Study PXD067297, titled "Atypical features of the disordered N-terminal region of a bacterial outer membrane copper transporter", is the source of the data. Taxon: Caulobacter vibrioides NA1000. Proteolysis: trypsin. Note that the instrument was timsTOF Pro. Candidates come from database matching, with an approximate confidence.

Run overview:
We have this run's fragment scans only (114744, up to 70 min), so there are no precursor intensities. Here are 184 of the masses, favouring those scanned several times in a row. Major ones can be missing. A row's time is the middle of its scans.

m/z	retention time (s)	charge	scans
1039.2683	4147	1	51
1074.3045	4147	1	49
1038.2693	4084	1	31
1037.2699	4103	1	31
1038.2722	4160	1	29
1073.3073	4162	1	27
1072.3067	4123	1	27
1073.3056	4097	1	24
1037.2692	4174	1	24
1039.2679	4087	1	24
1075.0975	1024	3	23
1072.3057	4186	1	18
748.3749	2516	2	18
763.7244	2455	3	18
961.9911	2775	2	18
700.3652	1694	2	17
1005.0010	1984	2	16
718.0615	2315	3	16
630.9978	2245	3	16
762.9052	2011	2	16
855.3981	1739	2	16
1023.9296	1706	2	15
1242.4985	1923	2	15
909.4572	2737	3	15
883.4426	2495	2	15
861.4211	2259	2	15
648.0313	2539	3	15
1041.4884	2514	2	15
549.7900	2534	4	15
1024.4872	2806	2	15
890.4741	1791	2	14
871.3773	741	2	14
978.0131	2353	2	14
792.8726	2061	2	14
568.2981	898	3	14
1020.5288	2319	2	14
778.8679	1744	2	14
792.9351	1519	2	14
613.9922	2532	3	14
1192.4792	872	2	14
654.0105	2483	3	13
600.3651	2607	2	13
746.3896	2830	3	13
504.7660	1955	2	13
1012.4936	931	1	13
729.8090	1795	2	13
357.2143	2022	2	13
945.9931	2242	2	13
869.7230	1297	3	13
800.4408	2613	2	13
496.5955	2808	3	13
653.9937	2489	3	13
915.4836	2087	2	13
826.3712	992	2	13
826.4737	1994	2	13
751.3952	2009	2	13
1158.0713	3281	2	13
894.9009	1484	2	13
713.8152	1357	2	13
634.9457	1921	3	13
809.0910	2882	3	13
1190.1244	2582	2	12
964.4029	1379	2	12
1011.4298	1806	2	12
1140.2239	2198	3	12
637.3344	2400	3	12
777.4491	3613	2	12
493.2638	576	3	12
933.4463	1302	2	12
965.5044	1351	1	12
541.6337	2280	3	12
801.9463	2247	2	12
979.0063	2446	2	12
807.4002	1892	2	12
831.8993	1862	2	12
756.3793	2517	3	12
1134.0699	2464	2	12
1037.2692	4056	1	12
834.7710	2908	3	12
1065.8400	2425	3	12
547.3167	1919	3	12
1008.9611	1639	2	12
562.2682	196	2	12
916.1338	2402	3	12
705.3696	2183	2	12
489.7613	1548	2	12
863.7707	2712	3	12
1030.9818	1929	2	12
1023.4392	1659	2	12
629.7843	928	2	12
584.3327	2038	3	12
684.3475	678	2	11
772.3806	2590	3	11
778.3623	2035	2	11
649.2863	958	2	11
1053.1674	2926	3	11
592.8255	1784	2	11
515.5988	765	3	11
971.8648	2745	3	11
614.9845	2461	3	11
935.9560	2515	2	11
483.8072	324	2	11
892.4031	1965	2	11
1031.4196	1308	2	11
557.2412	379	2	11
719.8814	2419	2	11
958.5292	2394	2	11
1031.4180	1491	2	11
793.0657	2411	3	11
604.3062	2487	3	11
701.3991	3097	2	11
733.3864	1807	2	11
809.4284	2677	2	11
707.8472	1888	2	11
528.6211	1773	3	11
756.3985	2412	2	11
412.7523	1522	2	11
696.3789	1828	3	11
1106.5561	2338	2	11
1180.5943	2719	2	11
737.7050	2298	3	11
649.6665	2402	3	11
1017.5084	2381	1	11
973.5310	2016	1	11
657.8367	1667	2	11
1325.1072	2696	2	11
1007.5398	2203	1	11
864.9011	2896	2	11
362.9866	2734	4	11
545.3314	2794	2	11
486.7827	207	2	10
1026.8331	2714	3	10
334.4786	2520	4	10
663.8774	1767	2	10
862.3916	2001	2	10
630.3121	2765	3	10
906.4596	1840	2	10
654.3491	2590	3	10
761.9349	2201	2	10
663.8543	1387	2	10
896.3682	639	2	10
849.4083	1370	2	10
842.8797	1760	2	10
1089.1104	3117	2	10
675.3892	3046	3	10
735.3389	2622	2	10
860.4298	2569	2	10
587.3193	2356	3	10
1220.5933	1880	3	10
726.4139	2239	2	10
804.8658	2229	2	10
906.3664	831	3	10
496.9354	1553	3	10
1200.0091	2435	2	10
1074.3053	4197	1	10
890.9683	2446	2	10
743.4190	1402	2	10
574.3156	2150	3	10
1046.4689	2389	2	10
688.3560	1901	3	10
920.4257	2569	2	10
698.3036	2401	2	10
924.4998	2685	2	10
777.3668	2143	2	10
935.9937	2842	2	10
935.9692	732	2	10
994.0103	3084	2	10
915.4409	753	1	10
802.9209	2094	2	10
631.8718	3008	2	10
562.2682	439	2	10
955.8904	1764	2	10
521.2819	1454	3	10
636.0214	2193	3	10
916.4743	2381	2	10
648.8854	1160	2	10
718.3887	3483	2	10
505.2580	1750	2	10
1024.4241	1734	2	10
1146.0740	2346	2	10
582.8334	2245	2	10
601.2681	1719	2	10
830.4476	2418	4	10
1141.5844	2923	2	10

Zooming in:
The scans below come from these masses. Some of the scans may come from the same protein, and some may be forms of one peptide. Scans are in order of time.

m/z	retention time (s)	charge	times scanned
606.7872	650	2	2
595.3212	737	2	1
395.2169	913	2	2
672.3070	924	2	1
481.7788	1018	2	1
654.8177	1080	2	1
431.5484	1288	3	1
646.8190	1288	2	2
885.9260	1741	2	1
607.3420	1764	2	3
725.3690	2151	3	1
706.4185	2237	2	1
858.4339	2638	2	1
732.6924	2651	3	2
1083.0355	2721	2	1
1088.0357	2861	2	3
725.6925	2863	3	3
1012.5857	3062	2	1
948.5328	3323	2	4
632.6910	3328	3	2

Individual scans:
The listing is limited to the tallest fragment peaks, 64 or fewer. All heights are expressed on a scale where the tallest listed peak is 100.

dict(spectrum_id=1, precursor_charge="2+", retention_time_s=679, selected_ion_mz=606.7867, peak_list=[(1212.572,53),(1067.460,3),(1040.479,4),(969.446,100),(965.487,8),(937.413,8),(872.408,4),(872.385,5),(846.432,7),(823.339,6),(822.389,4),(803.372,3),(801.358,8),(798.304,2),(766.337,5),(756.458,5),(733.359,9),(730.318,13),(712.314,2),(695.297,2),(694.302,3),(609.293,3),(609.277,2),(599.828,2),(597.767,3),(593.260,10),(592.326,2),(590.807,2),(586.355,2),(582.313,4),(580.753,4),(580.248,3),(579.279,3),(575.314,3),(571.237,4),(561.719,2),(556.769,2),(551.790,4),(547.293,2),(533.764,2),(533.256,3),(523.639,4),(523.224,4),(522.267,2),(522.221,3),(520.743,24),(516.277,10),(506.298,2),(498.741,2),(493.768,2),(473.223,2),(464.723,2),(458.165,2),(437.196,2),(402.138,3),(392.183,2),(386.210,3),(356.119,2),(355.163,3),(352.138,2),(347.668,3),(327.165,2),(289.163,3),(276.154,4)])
Putative peptide: TAAPAAHAMDEK, probability 99%
Source protein: SH3 domain protein (CCNA_03169, A0A0H3CAX6)
Fragment matches:
  276.154 y2
  522.221 y4
  593.260 y5
  730.318 y6
  801.358 y7
  872.385 y8
  969.446 y9
  1040.479 y10
  520.743 y10++
  822.389 b9
  937.413 b10
  712.314 y6-H2O
  392.183 y7-H2O++

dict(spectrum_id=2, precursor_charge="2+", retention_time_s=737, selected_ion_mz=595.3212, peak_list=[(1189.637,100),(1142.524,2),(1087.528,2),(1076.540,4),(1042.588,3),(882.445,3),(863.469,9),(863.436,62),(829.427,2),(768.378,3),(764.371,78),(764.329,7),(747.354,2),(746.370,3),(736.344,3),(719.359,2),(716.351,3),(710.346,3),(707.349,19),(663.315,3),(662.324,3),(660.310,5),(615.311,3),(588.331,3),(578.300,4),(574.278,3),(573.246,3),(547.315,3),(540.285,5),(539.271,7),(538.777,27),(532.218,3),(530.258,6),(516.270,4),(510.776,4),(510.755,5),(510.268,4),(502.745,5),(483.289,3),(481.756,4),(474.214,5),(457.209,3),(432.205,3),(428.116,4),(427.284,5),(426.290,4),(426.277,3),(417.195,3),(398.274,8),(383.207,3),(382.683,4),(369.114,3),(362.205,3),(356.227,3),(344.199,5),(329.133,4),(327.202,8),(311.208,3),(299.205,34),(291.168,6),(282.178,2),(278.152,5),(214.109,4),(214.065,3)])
Putative peptide: LGGVVGC[+57.0215]K[+57.0215]ASGK, probability 90%
Source protein: SH3 domain protein (CCNA_03169, A0A0H3CAX6)
Fragment matches:
  291.168 y3
  362.205 y4
  547.315 y5
  707.349 y6
  764.371 y7
  382.683 y7++
  863.436 y8
  481.756 y9++
  510.268 y10++
  1076.540 y11
  538.777 y11++
  327.202 b4
  426.277 b5
  483.289 b6
  746.370 y7-H2O
  747.354 y7-NH3
  530.258 y11-NH3++
  882.445 b9-NH3
  299.205 a4
  398.274 a5
  1189.637 parent
  474.214 internal-GC[+57.0215]K[+57.0215]A

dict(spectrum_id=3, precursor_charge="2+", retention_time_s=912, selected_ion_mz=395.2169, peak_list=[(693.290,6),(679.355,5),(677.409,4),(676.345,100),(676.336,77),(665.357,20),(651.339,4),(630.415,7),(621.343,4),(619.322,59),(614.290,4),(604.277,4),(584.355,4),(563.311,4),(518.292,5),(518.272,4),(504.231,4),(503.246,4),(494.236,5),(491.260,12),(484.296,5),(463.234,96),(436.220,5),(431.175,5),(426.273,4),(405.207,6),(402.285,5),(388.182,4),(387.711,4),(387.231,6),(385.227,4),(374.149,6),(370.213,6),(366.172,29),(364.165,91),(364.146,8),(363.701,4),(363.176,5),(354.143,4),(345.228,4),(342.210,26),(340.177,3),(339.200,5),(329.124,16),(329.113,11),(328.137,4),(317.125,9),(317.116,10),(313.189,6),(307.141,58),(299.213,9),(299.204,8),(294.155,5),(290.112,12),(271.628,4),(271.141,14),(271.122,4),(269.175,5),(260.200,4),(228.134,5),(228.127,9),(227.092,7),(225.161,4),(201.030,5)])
Against scan 2, this peptide measures about 400.21 Da lighter. Recurring here: scan 2's b5. Shifted by that mass: that scan's y6 to 307.141 (y2 here), y7 to 364.165 (y3 here), y8 to 463.234 (y4 here), y11 to 676.345 (y7 here).
Putative peptide: LGGVVGC[+57.0215]K, probability 99%
Source protein: SH3 domain protein (CCNA_03169, A0A0H3CAX6)
Fragment matches:
  307.141 y2
  364.165 y3
  463.234 y4
  619.322 y6
  676.345 y7
  228.134 b3
  426.273 b5
  290.112 y2-NH3
  313.189 internal-GGVV
  317.125 internal-VGC[+57.0215]
Probably co-isolated: HGVSHFITER (3+), giving b3 294.155, y3 405.207, y4 518.292, y5 665.357

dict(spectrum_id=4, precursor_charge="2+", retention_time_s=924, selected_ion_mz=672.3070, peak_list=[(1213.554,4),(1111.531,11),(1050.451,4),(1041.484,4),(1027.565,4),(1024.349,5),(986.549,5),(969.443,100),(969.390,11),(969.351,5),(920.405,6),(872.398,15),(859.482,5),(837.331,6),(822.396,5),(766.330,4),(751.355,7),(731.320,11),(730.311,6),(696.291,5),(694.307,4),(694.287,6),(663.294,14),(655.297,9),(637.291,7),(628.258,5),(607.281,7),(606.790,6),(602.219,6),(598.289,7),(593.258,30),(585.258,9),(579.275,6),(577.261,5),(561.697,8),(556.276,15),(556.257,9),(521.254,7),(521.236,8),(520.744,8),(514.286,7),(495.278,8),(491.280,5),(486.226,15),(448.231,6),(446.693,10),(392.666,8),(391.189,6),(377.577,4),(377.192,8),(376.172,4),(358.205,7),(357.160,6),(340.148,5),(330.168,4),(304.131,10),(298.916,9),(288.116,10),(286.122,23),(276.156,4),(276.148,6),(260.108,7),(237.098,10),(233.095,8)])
Relative to scan 1, the neutral mass is about 131.04 Da heavier. Recurring here: scan 1's y2, y5, y6, y8, y9 and y10++.
Putative peptide: MTAAPAAHAMDEK, probability 99%
Source protein: SH3 domain protein (CCNA_03169, A0A0H3CAX6)
Fragment matches:
  276.156 y2
  391.189 y3
  593.258 y5
  730.311 y6
  872.398 y8
  969.443 y9
  520.744 y10++
  1111.531 y11
  556.257 y11++
  606.790 y12++
  233.095 b2
  304.131 b3
  751.355 b8
  822.396 b9
  392.666 y7-NH3++
  286.122 b3-H2O
  357.160 b4-H2O
  1050.451 b11-H2O
  663.294 parent-H2O++
  377.192 internal-PAAH
  448.231 internal-PAAHA

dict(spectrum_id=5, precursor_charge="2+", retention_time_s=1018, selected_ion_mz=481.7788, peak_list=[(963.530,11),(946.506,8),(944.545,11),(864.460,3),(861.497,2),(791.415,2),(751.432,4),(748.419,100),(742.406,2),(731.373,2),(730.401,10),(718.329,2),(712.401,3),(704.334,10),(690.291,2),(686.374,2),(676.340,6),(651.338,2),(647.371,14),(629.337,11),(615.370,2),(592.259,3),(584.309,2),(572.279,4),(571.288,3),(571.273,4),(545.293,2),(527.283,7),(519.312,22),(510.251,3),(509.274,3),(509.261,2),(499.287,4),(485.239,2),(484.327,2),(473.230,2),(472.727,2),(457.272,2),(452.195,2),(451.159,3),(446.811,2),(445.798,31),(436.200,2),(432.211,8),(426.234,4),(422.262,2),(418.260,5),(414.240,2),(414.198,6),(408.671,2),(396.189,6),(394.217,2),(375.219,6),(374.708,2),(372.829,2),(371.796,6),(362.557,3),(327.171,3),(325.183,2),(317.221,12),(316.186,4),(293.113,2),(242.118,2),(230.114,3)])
Putative peptide: TITQTTIGK, probability 99%
Source protein: SH3 domain protein (CCNA_03169, A0A0H3CAX6)
Fragment matches:
  317.221 y3
  418.260 y4
  519.312 y5
  647.371 y6
  748.419 y7
  374.708 y7++
  861.497 y8
  316.186 b3
  545.293 b5
  730.401 y7-H2O
  426.234 b4-H2O
  527.283 b5-H2O
  742.406 b7-NH3
  230.114 internal-TQ
  432.211 internal-TQTT

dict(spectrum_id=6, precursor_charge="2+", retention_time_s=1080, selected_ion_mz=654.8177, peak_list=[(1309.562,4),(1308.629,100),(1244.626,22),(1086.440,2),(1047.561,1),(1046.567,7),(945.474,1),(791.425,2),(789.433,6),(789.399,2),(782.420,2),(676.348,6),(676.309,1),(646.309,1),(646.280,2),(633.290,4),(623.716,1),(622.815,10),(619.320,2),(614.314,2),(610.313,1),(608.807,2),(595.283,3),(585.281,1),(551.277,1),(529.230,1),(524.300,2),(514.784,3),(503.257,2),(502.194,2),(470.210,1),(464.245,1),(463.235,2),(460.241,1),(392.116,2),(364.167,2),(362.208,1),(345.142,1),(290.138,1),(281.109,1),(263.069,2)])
Relative to scan 3, this peptide measures about 519.20 Da heavier. The peaks in common include scan 3's y3, y4, y6 and y7. Moved by the same mass: that scan's b5 to 945.474 (b9 here).
Putative peptide: M[+15.9949]DEKLGGVVGC[+57.0215]K, probability 99%
Source protein: SH3 domain protein (CCNA_03169, A0A0H3CAX6)
Fragment matches:
  364.167 y3
  463.235 y4
  619.320 y6
  676.348 y7
  789.433 y8
  1046.567 y10
  263.069 b2
  392.116 b3
  633.290 b5
  945.474 b9
  514.784 y10-H2O++
  502.194 b4-H2O
  646.309 parent-NH3++
  1308.629 parent

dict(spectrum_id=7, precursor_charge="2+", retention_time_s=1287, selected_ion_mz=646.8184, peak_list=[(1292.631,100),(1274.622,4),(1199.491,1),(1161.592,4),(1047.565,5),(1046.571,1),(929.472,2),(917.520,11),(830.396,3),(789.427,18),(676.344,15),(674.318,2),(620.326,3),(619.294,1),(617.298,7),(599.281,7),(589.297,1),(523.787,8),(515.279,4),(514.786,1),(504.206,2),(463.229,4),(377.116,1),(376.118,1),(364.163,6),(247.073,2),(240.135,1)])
Against scan 6, this peptide measures about 16.00 Da lighter. Shared peaks include that scan's y3, y4, y7, y8 and y10. Shifted by that mass: scan 6's b2 to 247.073, b3 to 376.118, b5 to 617.298, b9 to 929.472.
Putative peptide: MDEKLGGVVGC[+57.0215]K, probability 99%
Source protein: SH3 domain protein (CCNA_03169, A0A0H3CAX6)
Fragment matches:
  364.163 y3
  463.229 y4
  676.344 y7
  789.427 y8
  917.520 y9
  1046.571 y10
  523.787 y10++
  1161.592 y11
  247.073 b2
  376.118 b3
  504.206 b4
  617.298 b5
  674.318 b6
  830.396 b8
  929.472 b9
  514.786 y10-H2O++
  515.279 y10-NH3++
  599.281 b5-H2O
  589.297 a5
  1292.631 parent

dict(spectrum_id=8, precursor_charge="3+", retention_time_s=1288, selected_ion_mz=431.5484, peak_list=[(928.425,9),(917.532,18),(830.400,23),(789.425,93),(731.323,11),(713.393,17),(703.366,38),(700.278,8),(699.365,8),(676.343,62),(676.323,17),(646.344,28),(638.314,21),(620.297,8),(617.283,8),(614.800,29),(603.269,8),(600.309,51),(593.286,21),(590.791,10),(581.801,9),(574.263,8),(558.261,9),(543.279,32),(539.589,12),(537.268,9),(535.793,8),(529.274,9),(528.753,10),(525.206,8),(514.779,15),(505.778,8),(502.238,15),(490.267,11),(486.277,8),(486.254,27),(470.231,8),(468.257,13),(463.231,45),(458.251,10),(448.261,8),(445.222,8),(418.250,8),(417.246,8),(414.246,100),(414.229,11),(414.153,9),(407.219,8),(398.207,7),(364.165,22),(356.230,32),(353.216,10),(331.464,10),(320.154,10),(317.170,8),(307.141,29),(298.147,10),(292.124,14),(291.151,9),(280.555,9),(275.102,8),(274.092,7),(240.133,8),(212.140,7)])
The same neutral mass as scan 7, in a different charge state and at about the same time. Recurring here: that scan's b8, y3, y4, y7, y8 and y9.
Putative peptide: MDEKLGGVVGC[+57.0215]K, probability 99%
Source protein: SH3 domain protein (CCNA_03169, A0A0H3CAX6)
Fragment matches:
  307.141 y2
  364.165 y3
  463.231 y4
  676.343 y7
  789.425 y8
  917.532 y9
  830.400 b8
  445.222 y4-H2O
  514.779 y10-H2O++
  356.230 internal-KLGG
  486.254 internal-DEKL

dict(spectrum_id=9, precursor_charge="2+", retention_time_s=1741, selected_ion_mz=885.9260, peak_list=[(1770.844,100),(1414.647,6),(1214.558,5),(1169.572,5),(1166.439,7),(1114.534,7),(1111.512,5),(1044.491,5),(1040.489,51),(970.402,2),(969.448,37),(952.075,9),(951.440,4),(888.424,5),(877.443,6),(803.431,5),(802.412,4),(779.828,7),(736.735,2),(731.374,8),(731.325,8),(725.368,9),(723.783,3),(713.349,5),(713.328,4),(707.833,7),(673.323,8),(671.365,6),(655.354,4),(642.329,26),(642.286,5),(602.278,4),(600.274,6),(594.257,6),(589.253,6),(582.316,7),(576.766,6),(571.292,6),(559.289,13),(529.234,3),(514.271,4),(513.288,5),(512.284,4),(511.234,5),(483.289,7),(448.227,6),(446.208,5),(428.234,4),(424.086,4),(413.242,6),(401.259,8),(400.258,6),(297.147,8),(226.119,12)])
Compared with scan 4, the neutral mass is about 427.24 Da heavier. Shared peaks include that scan's y9 and y11. Shifted by that mass: that scan's b3 to 731.374 (b8 here).
Putative peptide: ATALAMTAAPAAHAMDEK, probability 85%
Source protein: SH3 domain protein (CCNA_03169, A0A0H3CAX6)
Fragment matches:
  969.448 y9
  1040.489 y10
  1111.512 y11
  1414.647 y14
  707.833 y14++
  559.289 b6
  731.374 b8
  802.412 b9
  951.440 y9-H2O
  226.119 b3-H2O
  642.329 b7-H2O
  1770.844 parent
  448.227 internal-PAAHA

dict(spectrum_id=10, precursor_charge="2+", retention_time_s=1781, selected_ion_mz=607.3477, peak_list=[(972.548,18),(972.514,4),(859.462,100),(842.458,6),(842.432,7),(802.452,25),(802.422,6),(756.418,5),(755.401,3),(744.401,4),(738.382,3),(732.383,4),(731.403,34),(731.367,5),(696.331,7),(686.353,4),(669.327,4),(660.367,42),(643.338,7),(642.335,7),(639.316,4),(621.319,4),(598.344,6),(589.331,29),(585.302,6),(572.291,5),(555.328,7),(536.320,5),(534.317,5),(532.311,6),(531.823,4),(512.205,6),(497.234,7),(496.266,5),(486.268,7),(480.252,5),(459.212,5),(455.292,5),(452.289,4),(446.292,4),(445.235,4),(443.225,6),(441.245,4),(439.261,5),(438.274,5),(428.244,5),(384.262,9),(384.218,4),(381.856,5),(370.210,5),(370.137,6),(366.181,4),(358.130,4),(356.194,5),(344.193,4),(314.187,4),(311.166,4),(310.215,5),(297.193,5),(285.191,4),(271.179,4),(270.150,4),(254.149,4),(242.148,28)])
Putative peptide: GALLGAAAGSNLAK, probability 99%
Source protein: SH3 domain protein (CCNA_03169, A0A0H3CAX6)
Fragment matches:
  532.311 y5
  589.331 y6
  660.367 y7
  731.403 y8
  859.462 y10
  972.548 y11
  242.148 b3
  643.338 y7-NH3
  842.432 y10-NH3
  534.317 y12-H2O++
  536.320 b7-H2O
  598.344 parent-H2O++

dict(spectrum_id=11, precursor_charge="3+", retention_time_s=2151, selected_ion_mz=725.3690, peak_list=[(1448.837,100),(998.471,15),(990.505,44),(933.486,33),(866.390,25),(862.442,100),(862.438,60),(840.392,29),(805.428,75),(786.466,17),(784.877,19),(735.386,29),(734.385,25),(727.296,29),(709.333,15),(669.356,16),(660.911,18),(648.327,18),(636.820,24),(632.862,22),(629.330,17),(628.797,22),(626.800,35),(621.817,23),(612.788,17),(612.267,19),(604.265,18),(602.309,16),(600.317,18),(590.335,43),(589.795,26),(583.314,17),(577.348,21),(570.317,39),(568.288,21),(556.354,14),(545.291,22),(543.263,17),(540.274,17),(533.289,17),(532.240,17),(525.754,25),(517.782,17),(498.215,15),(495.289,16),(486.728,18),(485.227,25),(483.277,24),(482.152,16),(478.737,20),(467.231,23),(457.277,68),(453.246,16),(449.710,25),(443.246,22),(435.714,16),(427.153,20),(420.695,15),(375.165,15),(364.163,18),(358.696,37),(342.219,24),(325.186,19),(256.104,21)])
Putative peptide: NDQGTGTAIGAVVGAGAGSLIGC[+57.0215]K, probability 90%
Source protein: SH3 domain protein (CCNA_03169, A0A0H3CAX6)
Fragment matches:
  364.163 y3
  590.335 y5
  734.385 y7
  805.428 y8
  862.442 y9
  933.486 y10
  990.505 y11
  545.291 y12++
  358.696 y7-H2O++
  727.296 b8-H2O
  840.392 b9-H2O

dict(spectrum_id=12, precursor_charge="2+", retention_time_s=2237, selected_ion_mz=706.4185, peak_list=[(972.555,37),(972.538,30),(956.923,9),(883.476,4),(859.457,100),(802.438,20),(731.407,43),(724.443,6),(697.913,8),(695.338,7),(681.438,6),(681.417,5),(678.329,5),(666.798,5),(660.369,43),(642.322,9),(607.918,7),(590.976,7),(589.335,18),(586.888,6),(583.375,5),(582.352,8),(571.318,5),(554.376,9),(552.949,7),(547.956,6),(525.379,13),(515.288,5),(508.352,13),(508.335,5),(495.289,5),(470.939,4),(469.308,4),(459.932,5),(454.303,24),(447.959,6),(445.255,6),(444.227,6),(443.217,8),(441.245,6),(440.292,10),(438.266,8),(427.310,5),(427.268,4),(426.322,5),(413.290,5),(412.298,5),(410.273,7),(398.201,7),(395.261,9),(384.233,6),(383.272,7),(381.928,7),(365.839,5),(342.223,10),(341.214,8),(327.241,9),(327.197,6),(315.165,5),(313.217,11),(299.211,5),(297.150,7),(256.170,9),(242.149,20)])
Compared with scan 10, this peptide measures about 198.14 Da heavier. The peaks in common include scan 10's y6, y7, y8, y10 and y11. Shifted by that mass: that scan's b3 to 440.292 (b5 here).
Putative peptide: VVGALLGAAAGSNLAK, probability 99%
Source protein: SH3 domain protein (CCNA_03169, A0A0H3CAX6)
Fragment matches:
  589.335 y6
  660.369 y7
  731.407 y8
  802.438 y9
  859.457 y10
  972.555 y11
  256.170 b3
  327.197 b4
  440.292 b5
  681.438 b8
  427.268 y4-H2O
  515.288 y5-NH3
  571.318 y6-H2O
  299.211 a4
  697.913 parent-NH3++
  242.149 internal-GAL

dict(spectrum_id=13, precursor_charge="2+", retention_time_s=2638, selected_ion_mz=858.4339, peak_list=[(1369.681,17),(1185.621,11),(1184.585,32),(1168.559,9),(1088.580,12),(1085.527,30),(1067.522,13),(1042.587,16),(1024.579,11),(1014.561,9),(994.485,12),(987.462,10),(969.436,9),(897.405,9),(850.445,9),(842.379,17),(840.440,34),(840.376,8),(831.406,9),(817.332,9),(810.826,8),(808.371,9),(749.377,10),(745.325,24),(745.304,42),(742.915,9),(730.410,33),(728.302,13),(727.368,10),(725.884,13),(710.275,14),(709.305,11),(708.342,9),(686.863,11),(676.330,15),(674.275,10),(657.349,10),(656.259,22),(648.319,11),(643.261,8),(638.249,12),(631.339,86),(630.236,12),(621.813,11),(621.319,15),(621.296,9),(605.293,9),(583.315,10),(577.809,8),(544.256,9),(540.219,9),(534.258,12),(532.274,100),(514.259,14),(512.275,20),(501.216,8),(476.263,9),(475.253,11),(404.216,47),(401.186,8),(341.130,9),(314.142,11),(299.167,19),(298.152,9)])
Compared with scan 11, this peptide measures about 458.23 Da lighter. Moved by the same mass: scan 11's y9 to 404.216 (y5 here), y10 to 475.253 (y6 here), y11 to 532.274 (y7 here).
Putative peptide: NDQGTGTAIGAVVGAGAGSL, probability 90%
Source protein: SH3 domain protein (CCNA_03169, A0A0H3CAX6)
Fragment matches:
  404.216 y5
  475.253 y6
  532.274 y7
  631.339 y8
  730.410 y9
  1042.587 y13
  674.275 b7
  745.304 b8
  1085.527 b12
  1184.585 b13
  1369.681 b16
  514.259 y7-H2O
  1024.579 y13-H2O
  656.259 b7-H2O
  840.376 b9-H2O
  897.405 b10-H2O
  969.436 b11-NH3
  1067.522 b12-H2O

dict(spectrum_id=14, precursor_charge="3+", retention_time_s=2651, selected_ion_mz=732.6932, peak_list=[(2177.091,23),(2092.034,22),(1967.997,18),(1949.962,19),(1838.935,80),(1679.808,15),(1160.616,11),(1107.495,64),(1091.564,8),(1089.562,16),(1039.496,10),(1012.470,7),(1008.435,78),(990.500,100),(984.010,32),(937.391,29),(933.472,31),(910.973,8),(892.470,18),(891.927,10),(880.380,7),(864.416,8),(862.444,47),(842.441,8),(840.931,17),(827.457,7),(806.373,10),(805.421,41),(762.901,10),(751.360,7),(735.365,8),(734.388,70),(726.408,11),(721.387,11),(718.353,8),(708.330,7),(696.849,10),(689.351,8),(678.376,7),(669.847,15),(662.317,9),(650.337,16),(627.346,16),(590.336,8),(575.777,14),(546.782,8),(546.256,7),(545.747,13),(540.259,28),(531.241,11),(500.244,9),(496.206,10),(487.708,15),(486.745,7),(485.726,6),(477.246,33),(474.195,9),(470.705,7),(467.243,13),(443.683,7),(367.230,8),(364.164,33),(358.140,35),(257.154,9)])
Putative peptide: no confident match

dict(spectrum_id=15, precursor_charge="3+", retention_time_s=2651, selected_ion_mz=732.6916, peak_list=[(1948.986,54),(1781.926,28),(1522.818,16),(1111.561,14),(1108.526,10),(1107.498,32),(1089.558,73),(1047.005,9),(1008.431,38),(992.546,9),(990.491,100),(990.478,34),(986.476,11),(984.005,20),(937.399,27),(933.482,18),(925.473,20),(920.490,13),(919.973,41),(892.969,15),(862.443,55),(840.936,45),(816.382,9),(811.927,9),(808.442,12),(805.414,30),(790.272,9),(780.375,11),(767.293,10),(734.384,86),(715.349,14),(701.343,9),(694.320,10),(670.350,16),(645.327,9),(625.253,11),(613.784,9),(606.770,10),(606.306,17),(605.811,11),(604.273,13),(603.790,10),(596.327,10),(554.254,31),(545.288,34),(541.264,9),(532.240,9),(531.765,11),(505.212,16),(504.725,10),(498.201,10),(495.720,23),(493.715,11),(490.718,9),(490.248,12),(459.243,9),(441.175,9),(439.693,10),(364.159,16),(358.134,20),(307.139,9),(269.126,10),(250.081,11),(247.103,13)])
Putative peptide: none found

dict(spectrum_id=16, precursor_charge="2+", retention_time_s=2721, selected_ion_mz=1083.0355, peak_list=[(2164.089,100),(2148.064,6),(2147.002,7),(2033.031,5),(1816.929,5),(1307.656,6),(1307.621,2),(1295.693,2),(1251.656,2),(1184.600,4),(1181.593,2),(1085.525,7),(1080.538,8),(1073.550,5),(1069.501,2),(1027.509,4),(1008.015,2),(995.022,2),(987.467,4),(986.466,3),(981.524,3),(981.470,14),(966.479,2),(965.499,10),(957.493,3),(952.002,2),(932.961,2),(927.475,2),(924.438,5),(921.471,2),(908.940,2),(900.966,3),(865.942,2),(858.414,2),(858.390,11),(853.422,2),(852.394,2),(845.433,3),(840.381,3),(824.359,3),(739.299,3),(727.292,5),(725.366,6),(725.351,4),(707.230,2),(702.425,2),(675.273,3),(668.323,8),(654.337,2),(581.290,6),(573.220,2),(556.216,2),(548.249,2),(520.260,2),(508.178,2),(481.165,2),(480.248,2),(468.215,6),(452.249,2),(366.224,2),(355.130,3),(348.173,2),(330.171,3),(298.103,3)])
Compared with scan 11, the neutral mass is about 9.03 Da lighter. Moved by the same mass: scan 11's y3 to 355.130, y7 to 725.351, y9 to 853.422, y10 to 924.438, y11 to 981.470.
Putative peptide: NDQGTGTAIGAVVGAGAGSLIGC[+47.9847]K, probability 85%
Source protein: SH3 domain protein (CCNA_03169, A0A0H3CAX6)
Fragment matches:
  298.103 y2
  355.130 y3
  468.215 y4
  581.290 y5
  668.323 y6
  725.351 y7
  853.422 y9
  924.438 y10
  981.470 y11
  1080.538 y12
  1307.656 y15
  654.337 y15++
  573.220 b6
  858.390 b9
  986.466 b11
  1085.525 b12
  1184.600 b13
  2033.031 y23-H2O
  727.292 b8-H2O
  840.381 b9-H2O
  987.467 b11 isotope

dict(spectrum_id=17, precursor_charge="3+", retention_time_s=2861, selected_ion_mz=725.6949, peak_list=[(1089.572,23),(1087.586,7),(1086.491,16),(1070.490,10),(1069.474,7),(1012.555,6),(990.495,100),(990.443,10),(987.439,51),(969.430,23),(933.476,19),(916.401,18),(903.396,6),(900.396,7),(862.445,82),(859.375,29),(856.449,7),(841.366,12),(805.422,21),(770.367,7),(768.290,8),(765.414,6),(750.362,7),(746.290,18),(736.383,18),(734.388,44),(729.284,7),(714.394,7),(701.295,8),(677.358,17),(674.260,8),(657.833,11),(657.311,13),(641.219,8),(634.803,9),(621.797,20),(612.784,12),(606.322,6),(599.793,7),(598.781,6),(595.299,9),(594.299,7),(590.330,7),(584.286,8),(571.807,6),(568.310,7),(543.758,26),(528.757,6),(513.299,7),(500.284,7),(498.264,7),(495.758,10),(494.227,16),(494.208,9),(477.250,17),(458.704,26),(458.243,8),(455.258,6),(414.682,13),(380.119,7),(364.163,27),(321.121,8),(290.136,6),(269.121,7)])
Against scan 11, the neutral mass is about 0.98 Da heavier. Shared peaks include that scan's y3, y5, y7, y8, y9, y10 and y11.
Putative peptide: N[+0.9840]DQGTGTAIGAVVGAGAGSLIGC[+57.0215]K, probability 85%; alternatively NDQ[+0.9840]GTGTAIGAVVGAGAGSLIGC[+57.0215]K, probability 10%
The site of the modification is ambiguous.
Source protein: SH3 domain protein (CCNA_03169, A0A0H3CAX6)
Fragment matches, taking the likeliest candidate:
  364.163 y3
  477.250 y4
  590.330 y5
  677.358 y6
  734.388 y7
  805.422 y8
  862.445 y9
  933.476 y10
  990.495 y11
  495.758 y11++
  1089.572 y12
  606.322 y21+++
  746.290 b8
  859.375 b9
  916.401 b10
  987.439 b11
  1086.491 b12
  458.243 y10-H2O++
  841.366 b9-H2O
  969.430 b11-H2O
  1069.474 b12-NH3

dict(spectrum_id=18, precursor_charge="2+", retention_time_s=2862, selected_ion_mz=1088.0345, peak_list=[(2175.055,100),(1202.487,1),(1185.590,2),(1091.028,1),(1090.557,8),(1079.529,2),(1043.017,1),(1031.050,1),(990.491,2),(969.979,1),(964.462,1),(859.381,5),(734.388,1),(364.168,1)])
Putative peptide: NDQ[+0.9840]GTGTAIGAVVGAGAGSLIGC[+57.0215]K, probability 25%; alternatively N[+0.9840]DQGTGTAIGAVVGAGAGSLIGC[+57.0215]K, probability 25%
The site of the modification is ambiguous.
Source protein: SH3 domain protein (CCNA_03169, A0A0H3CAX6), if the peptide is right
Fragment matches, taking the likeliest candidate:
  364.168 y3
  734.388 y7
  990.491 y11
  859.381 b9
  1185.590 b13
  1079.529 parent-NH3++

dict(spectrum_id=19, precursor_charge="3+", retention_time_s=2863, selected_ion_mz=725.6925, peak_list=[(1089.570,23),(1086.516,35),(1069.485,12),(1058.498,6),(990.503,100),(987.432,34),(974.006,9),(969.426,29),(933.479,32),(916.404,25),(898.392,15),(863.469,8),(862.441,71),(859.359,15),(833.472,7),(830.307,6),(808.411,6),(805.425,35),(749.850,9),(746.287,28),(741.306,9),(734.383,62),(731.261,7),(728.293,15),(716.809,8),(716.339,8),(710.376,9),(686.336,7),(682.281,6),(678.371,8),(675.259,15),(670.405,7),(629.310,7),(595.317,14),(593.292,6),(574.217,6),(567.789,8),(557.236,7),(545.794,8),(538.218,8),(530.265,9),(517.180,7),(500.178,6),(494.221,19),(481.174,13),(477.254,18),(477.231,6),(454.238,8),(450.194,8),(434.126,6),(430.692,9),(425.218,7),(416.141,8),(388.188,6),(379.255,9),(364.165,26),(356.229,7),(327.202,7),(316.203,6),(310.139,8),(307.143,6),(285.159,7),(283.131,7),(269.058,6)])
Same precursor as scan 17 and at about the same time. Recurring here: that scan's y3, y4, y7, y8, y9, y10, y11 and y12.
Putative peptide: N[+0.9840]DQGTGTAIGAVVGAGAGSLIGC[+57.0215]K, probability 85%; alternatively NDQ[+0.9840]GTGTAIGAVVGAGAGSLIGC[+57.0215]K, probability 10%
The site of the modification is ambiguous.
Source protein: SH3 domain protein (CCNA_03169, A0A0H3CAX6)
Fragment matches, taking the likeliest candidate:
  307.143 y2
  364.165 y3
  477.254 y4
  734.383 y7
  805.425 y8
  862.441 y9
  933.479 y10
  990.503 y11
  1089.570 y12
  416.141 b4
  517.180 b5
  574.217 b6
  675.259 b7
  746.287 b8
  916.404 b10
  987.432 b11
  1086.516 b12
  728.293 b8-H2O
  898.392 b10-H2O
  969.426 b11-H2O
  1069.485 b12-NH3
  327.202 internal-GAVV

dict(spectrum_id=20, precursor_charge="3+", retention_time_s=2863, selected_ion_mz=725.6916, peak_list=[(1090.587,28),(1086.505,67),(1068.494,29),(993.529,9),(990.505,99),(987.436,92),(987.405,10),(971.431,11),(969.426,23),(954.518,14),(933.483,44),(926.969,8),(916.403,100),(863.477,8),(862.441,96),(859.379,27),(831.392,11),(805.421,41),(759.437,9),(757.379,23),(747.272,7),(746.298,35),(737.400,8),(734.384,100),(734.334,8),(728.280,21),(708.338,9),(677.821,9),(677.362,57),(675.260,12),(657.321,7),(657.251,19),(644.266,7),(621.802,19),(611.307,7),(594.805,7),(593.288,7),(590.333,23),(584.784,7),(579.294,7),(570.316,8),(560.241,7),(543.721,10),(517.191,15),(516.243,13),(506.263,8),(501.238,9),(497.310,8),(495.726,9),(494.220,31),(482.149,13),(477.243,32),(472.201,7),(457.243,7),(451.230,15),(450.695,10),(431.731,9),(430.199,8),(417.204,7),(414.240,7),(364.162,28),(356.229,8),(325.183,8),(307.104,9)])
The same precursor as scan 19 and at about the same time. Shared peaks include scan 19's b12, y3, y4, y7, y8, y9, y10 and y11.
Putative peptide: N[+0.9840]DQGTGTAIGAVVGAGAGSLIGC[+57.0215]K, probability 95%
Source protein: SH3 domain protein (CCNA_03169, A0A0H3CAX6)
Fragment matches:
  364.162 y3
  477.243 y4
  590.333 y5
  677.362 y6
  734.384 y7
  805.421 y8
  862.441 y9
  431.731 y9++
  933.483 y10
  990.505 y11
  517.191 b5
  675.260 b7
  746.298 b8
  859.379 b9
  916.403 b10
  987.436 b11
  1086.505 b12
  657.251 b7-H2O
  728.280 b8-H2O
  969.426 b11-H2O
  1068.494 b12-H2O

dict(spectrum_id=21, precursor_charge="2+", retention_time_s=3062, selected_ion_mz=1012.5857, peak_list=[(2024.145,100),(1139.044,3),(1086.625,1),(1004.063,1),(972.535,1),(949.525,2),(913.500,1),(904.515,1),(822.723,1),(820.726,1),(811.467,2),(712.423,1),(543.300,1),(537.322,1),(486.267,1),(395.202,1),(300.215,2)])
Putative peptide: KQEVGAVVGALLGAAAGSNLAK, probability 60%
Source protein: SH3 domain protein (CCNA_03169, A0A0H3CAX6), if the peptide is right
Fragment matches:
  972.535 y11
  811.467 b8
  1004.063 parent-NH3++
  2024.145 parent

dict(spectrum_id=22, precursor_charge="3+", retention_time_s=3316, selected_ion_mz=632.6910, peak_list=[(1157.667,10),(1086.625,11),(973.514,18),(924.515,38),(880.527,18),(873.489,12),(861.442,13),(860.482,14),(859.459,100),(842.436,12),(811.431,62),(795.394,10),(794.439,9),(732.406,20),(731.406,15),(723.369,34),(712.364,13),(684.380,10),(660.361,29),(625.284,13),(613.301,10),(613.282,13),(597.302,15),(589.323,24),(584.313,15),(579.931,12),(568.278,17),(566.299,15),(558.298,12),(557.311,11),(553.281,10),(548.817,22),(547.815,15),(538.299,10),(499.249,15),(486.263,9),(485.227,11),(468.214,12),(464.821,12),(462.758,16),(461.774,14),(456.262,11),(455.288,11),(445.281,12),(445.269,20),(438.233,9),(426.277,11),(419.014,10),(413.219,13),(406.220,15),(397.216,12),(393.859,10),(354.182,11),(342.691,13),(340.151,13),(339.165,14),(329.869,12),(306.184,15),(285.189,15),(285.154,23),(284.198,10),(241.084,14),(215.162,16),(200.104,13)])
Against scan 12, this peptide measures about 484.23 Da heavier. Recurring here: that scan's y6, y7, y8 and y10. Shifted by that mass: scan 12's b4 to 811.431 (b9 here), b5 to 924.515 (b10 here).
Putative peptide: QEVGAVVGALLGAAAGSNLAK, probability 90%
Source protein: SH3 domain protein (CCNA_03169, A0A0H3CAX6)
Fragment matches:
  445.281 y4
  589.323 y6
  660.361 y7
  731.406 y8
  859.459 y10
  485.227 b5
  584.313 b6
  811.431 b9
  924.515 b10
  842.436 y10-NH3
  241.084 b2-NH3
  339.165 b3-H2O
  340.151 b3-NH3
  468.214 b5-NH3
  566.299 b6-H2O
  723.369 b8-NH3
  200.104 internal-GAA
  284.198 internal-LLG

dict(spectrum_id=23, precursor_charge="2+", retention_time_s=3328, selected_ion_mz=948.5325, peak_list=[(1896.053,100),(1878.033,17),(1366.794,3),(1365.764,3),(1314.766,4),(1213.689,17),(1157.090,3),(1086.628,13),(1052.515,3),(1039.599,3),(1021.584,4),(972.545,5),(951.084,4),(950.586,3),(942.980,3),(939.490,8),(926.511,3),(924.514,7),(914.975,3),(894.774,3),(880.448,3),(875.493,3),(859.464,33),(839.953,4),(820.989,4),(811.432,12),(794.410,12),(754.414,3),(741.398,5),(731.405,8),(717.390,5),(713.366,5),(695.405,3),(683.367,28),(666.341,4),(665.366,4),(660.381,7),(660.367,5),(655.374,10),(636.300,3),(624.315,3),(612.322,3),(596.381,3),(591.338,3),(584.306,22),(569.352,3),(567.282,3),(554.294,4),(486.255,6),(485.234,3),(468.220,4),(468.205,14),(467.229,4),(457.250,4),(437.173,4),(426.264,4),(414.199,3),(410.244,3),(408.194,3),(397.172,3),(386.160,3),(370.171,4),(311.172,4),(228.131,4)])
The same neutral mass as scan 22, in a different charge state and at about the same time. The peaks in common include scan 22's b5, b6, b9, b10, y7, y8 and y10.
Putative peptide: QEVGAVVGALLGAAAGSNLAK, probability 90%
Source protein: SH3 domain protein (CCNA_03169, A0A0H3CAX6)
Fragment matches:
  660.367 y7
  731.405 y8
  859.464 y10
  972.545 y11
  1213.689 y14
  414.199 b4
  485.234 b5
  584.306 b6
  683.367 b7
  811.432 b9
  924.514 b10
  875.493 y20-H2O++
  397.172 b4-NH3
  467.229 b5-H2O
  468.205 b5-NH3
  567.282 b6-NH3
  665.366 b7-H2O
  666.341 b7-NH3
  794.410 b9-NH3
  655.374 a7
  1896.053 parent

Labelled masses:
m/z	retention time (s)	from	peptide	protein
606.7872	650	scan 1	TAAPAAHAMDEK	SH3 domain protein (A0A0H3CAX6)
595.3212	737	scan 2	LGGVVGC[+57.0215]K[+57.0215]ASGK	SH3 domain protein (A0A0H3CAX6)
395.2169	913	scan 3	LGGVVGC[+57.0215]K	SH3 domain protein (A0A0H3CAX6)
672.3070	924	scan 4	MTAAPAAHAMDEK	SH3 domain protein (A0A0H3CAX6)
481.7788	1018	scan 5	TITQTTIGK	SH3 domain protein (A0A0H3CAX6)
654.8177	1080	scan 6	M[+15.9949]DEKLGGVVGC[+57.0215]K	SH3 domain protein (A0A0H3CAX6)
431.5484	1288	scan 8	MDEKLGGVVGC[+57.0215]K	SH3 domain protein (A0A0H3CAX6)
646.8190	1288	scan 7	MDEKLGGVVGC[+57.0215]K	SH3 domain protein (A0A0H3CAX6)
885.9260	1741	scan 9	ATALAMTAAPAAHAMDEK	SH3 domain protein (A0A0H3CAX6)
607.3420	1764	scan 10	GALLGAAAGSNLAK	SH3 domain protein (A0A0H3CAX6)
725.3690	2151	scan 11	NDQGTGTAIGAVVGAGAGSLIGC[+57.0215]K	SH3 domain protein (A0A0H3CAX6)
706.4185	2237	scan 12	VVGALLGAAAGSNLAK	SH3 domain protein (A0A0H3CAX6)
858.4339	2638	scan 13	NDQGTGTAIGAVVGAGAGSL	SH3 domain protein (A0A0H3CAX6)
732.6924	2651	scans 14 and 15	unknown	-
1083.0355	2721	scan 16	NDQGTGTAIGAVVGAGAGSLIGC[+47.9847]K	SH3 domain protein (A0A0H3CAX6)
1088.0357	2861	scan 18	NDQ[+0.9840]GTGTAIGAVVGAGAGSLIGC[+57.0215]K (only a guess)	SH3 domain protein (A0A0H3CAX6), if the peptide is right
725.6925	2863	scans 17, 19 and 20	N[+0.9840]DQGTGTAIGAVVGAGAGSLIGC[+57.0215]K	SH3 domain protein (A0A0H3CAX6)
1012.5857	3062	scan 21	KQEVGAVVGALLGAAAGSNLAK (uncertain)	SH3 domain protein (A0A0H3CAX6), if the peptide is right
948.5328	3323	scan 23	QEVGAVVGALLGAAAGSNLAK	SH3 domain protein (A0A0H3CAX6)
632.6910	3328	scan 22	QEVGAVVGALLGAAAGSNLAK	SH3 domain protein (A0A0H3CAX6)

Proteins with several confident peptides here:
- Scans 1, 2, 3, 4, 5, 6, 7, 8, 9, 10, 11, 12, 13, 16, 17, 19, 20, 22 and 23: 12 peptides of SH3 domain protein (CCNA_03169, A0A0H3CAX6). These scans cover residues 2-10, 22-51 and 53-97 of its 194 residues. Scans 18 and 21 may belong here too.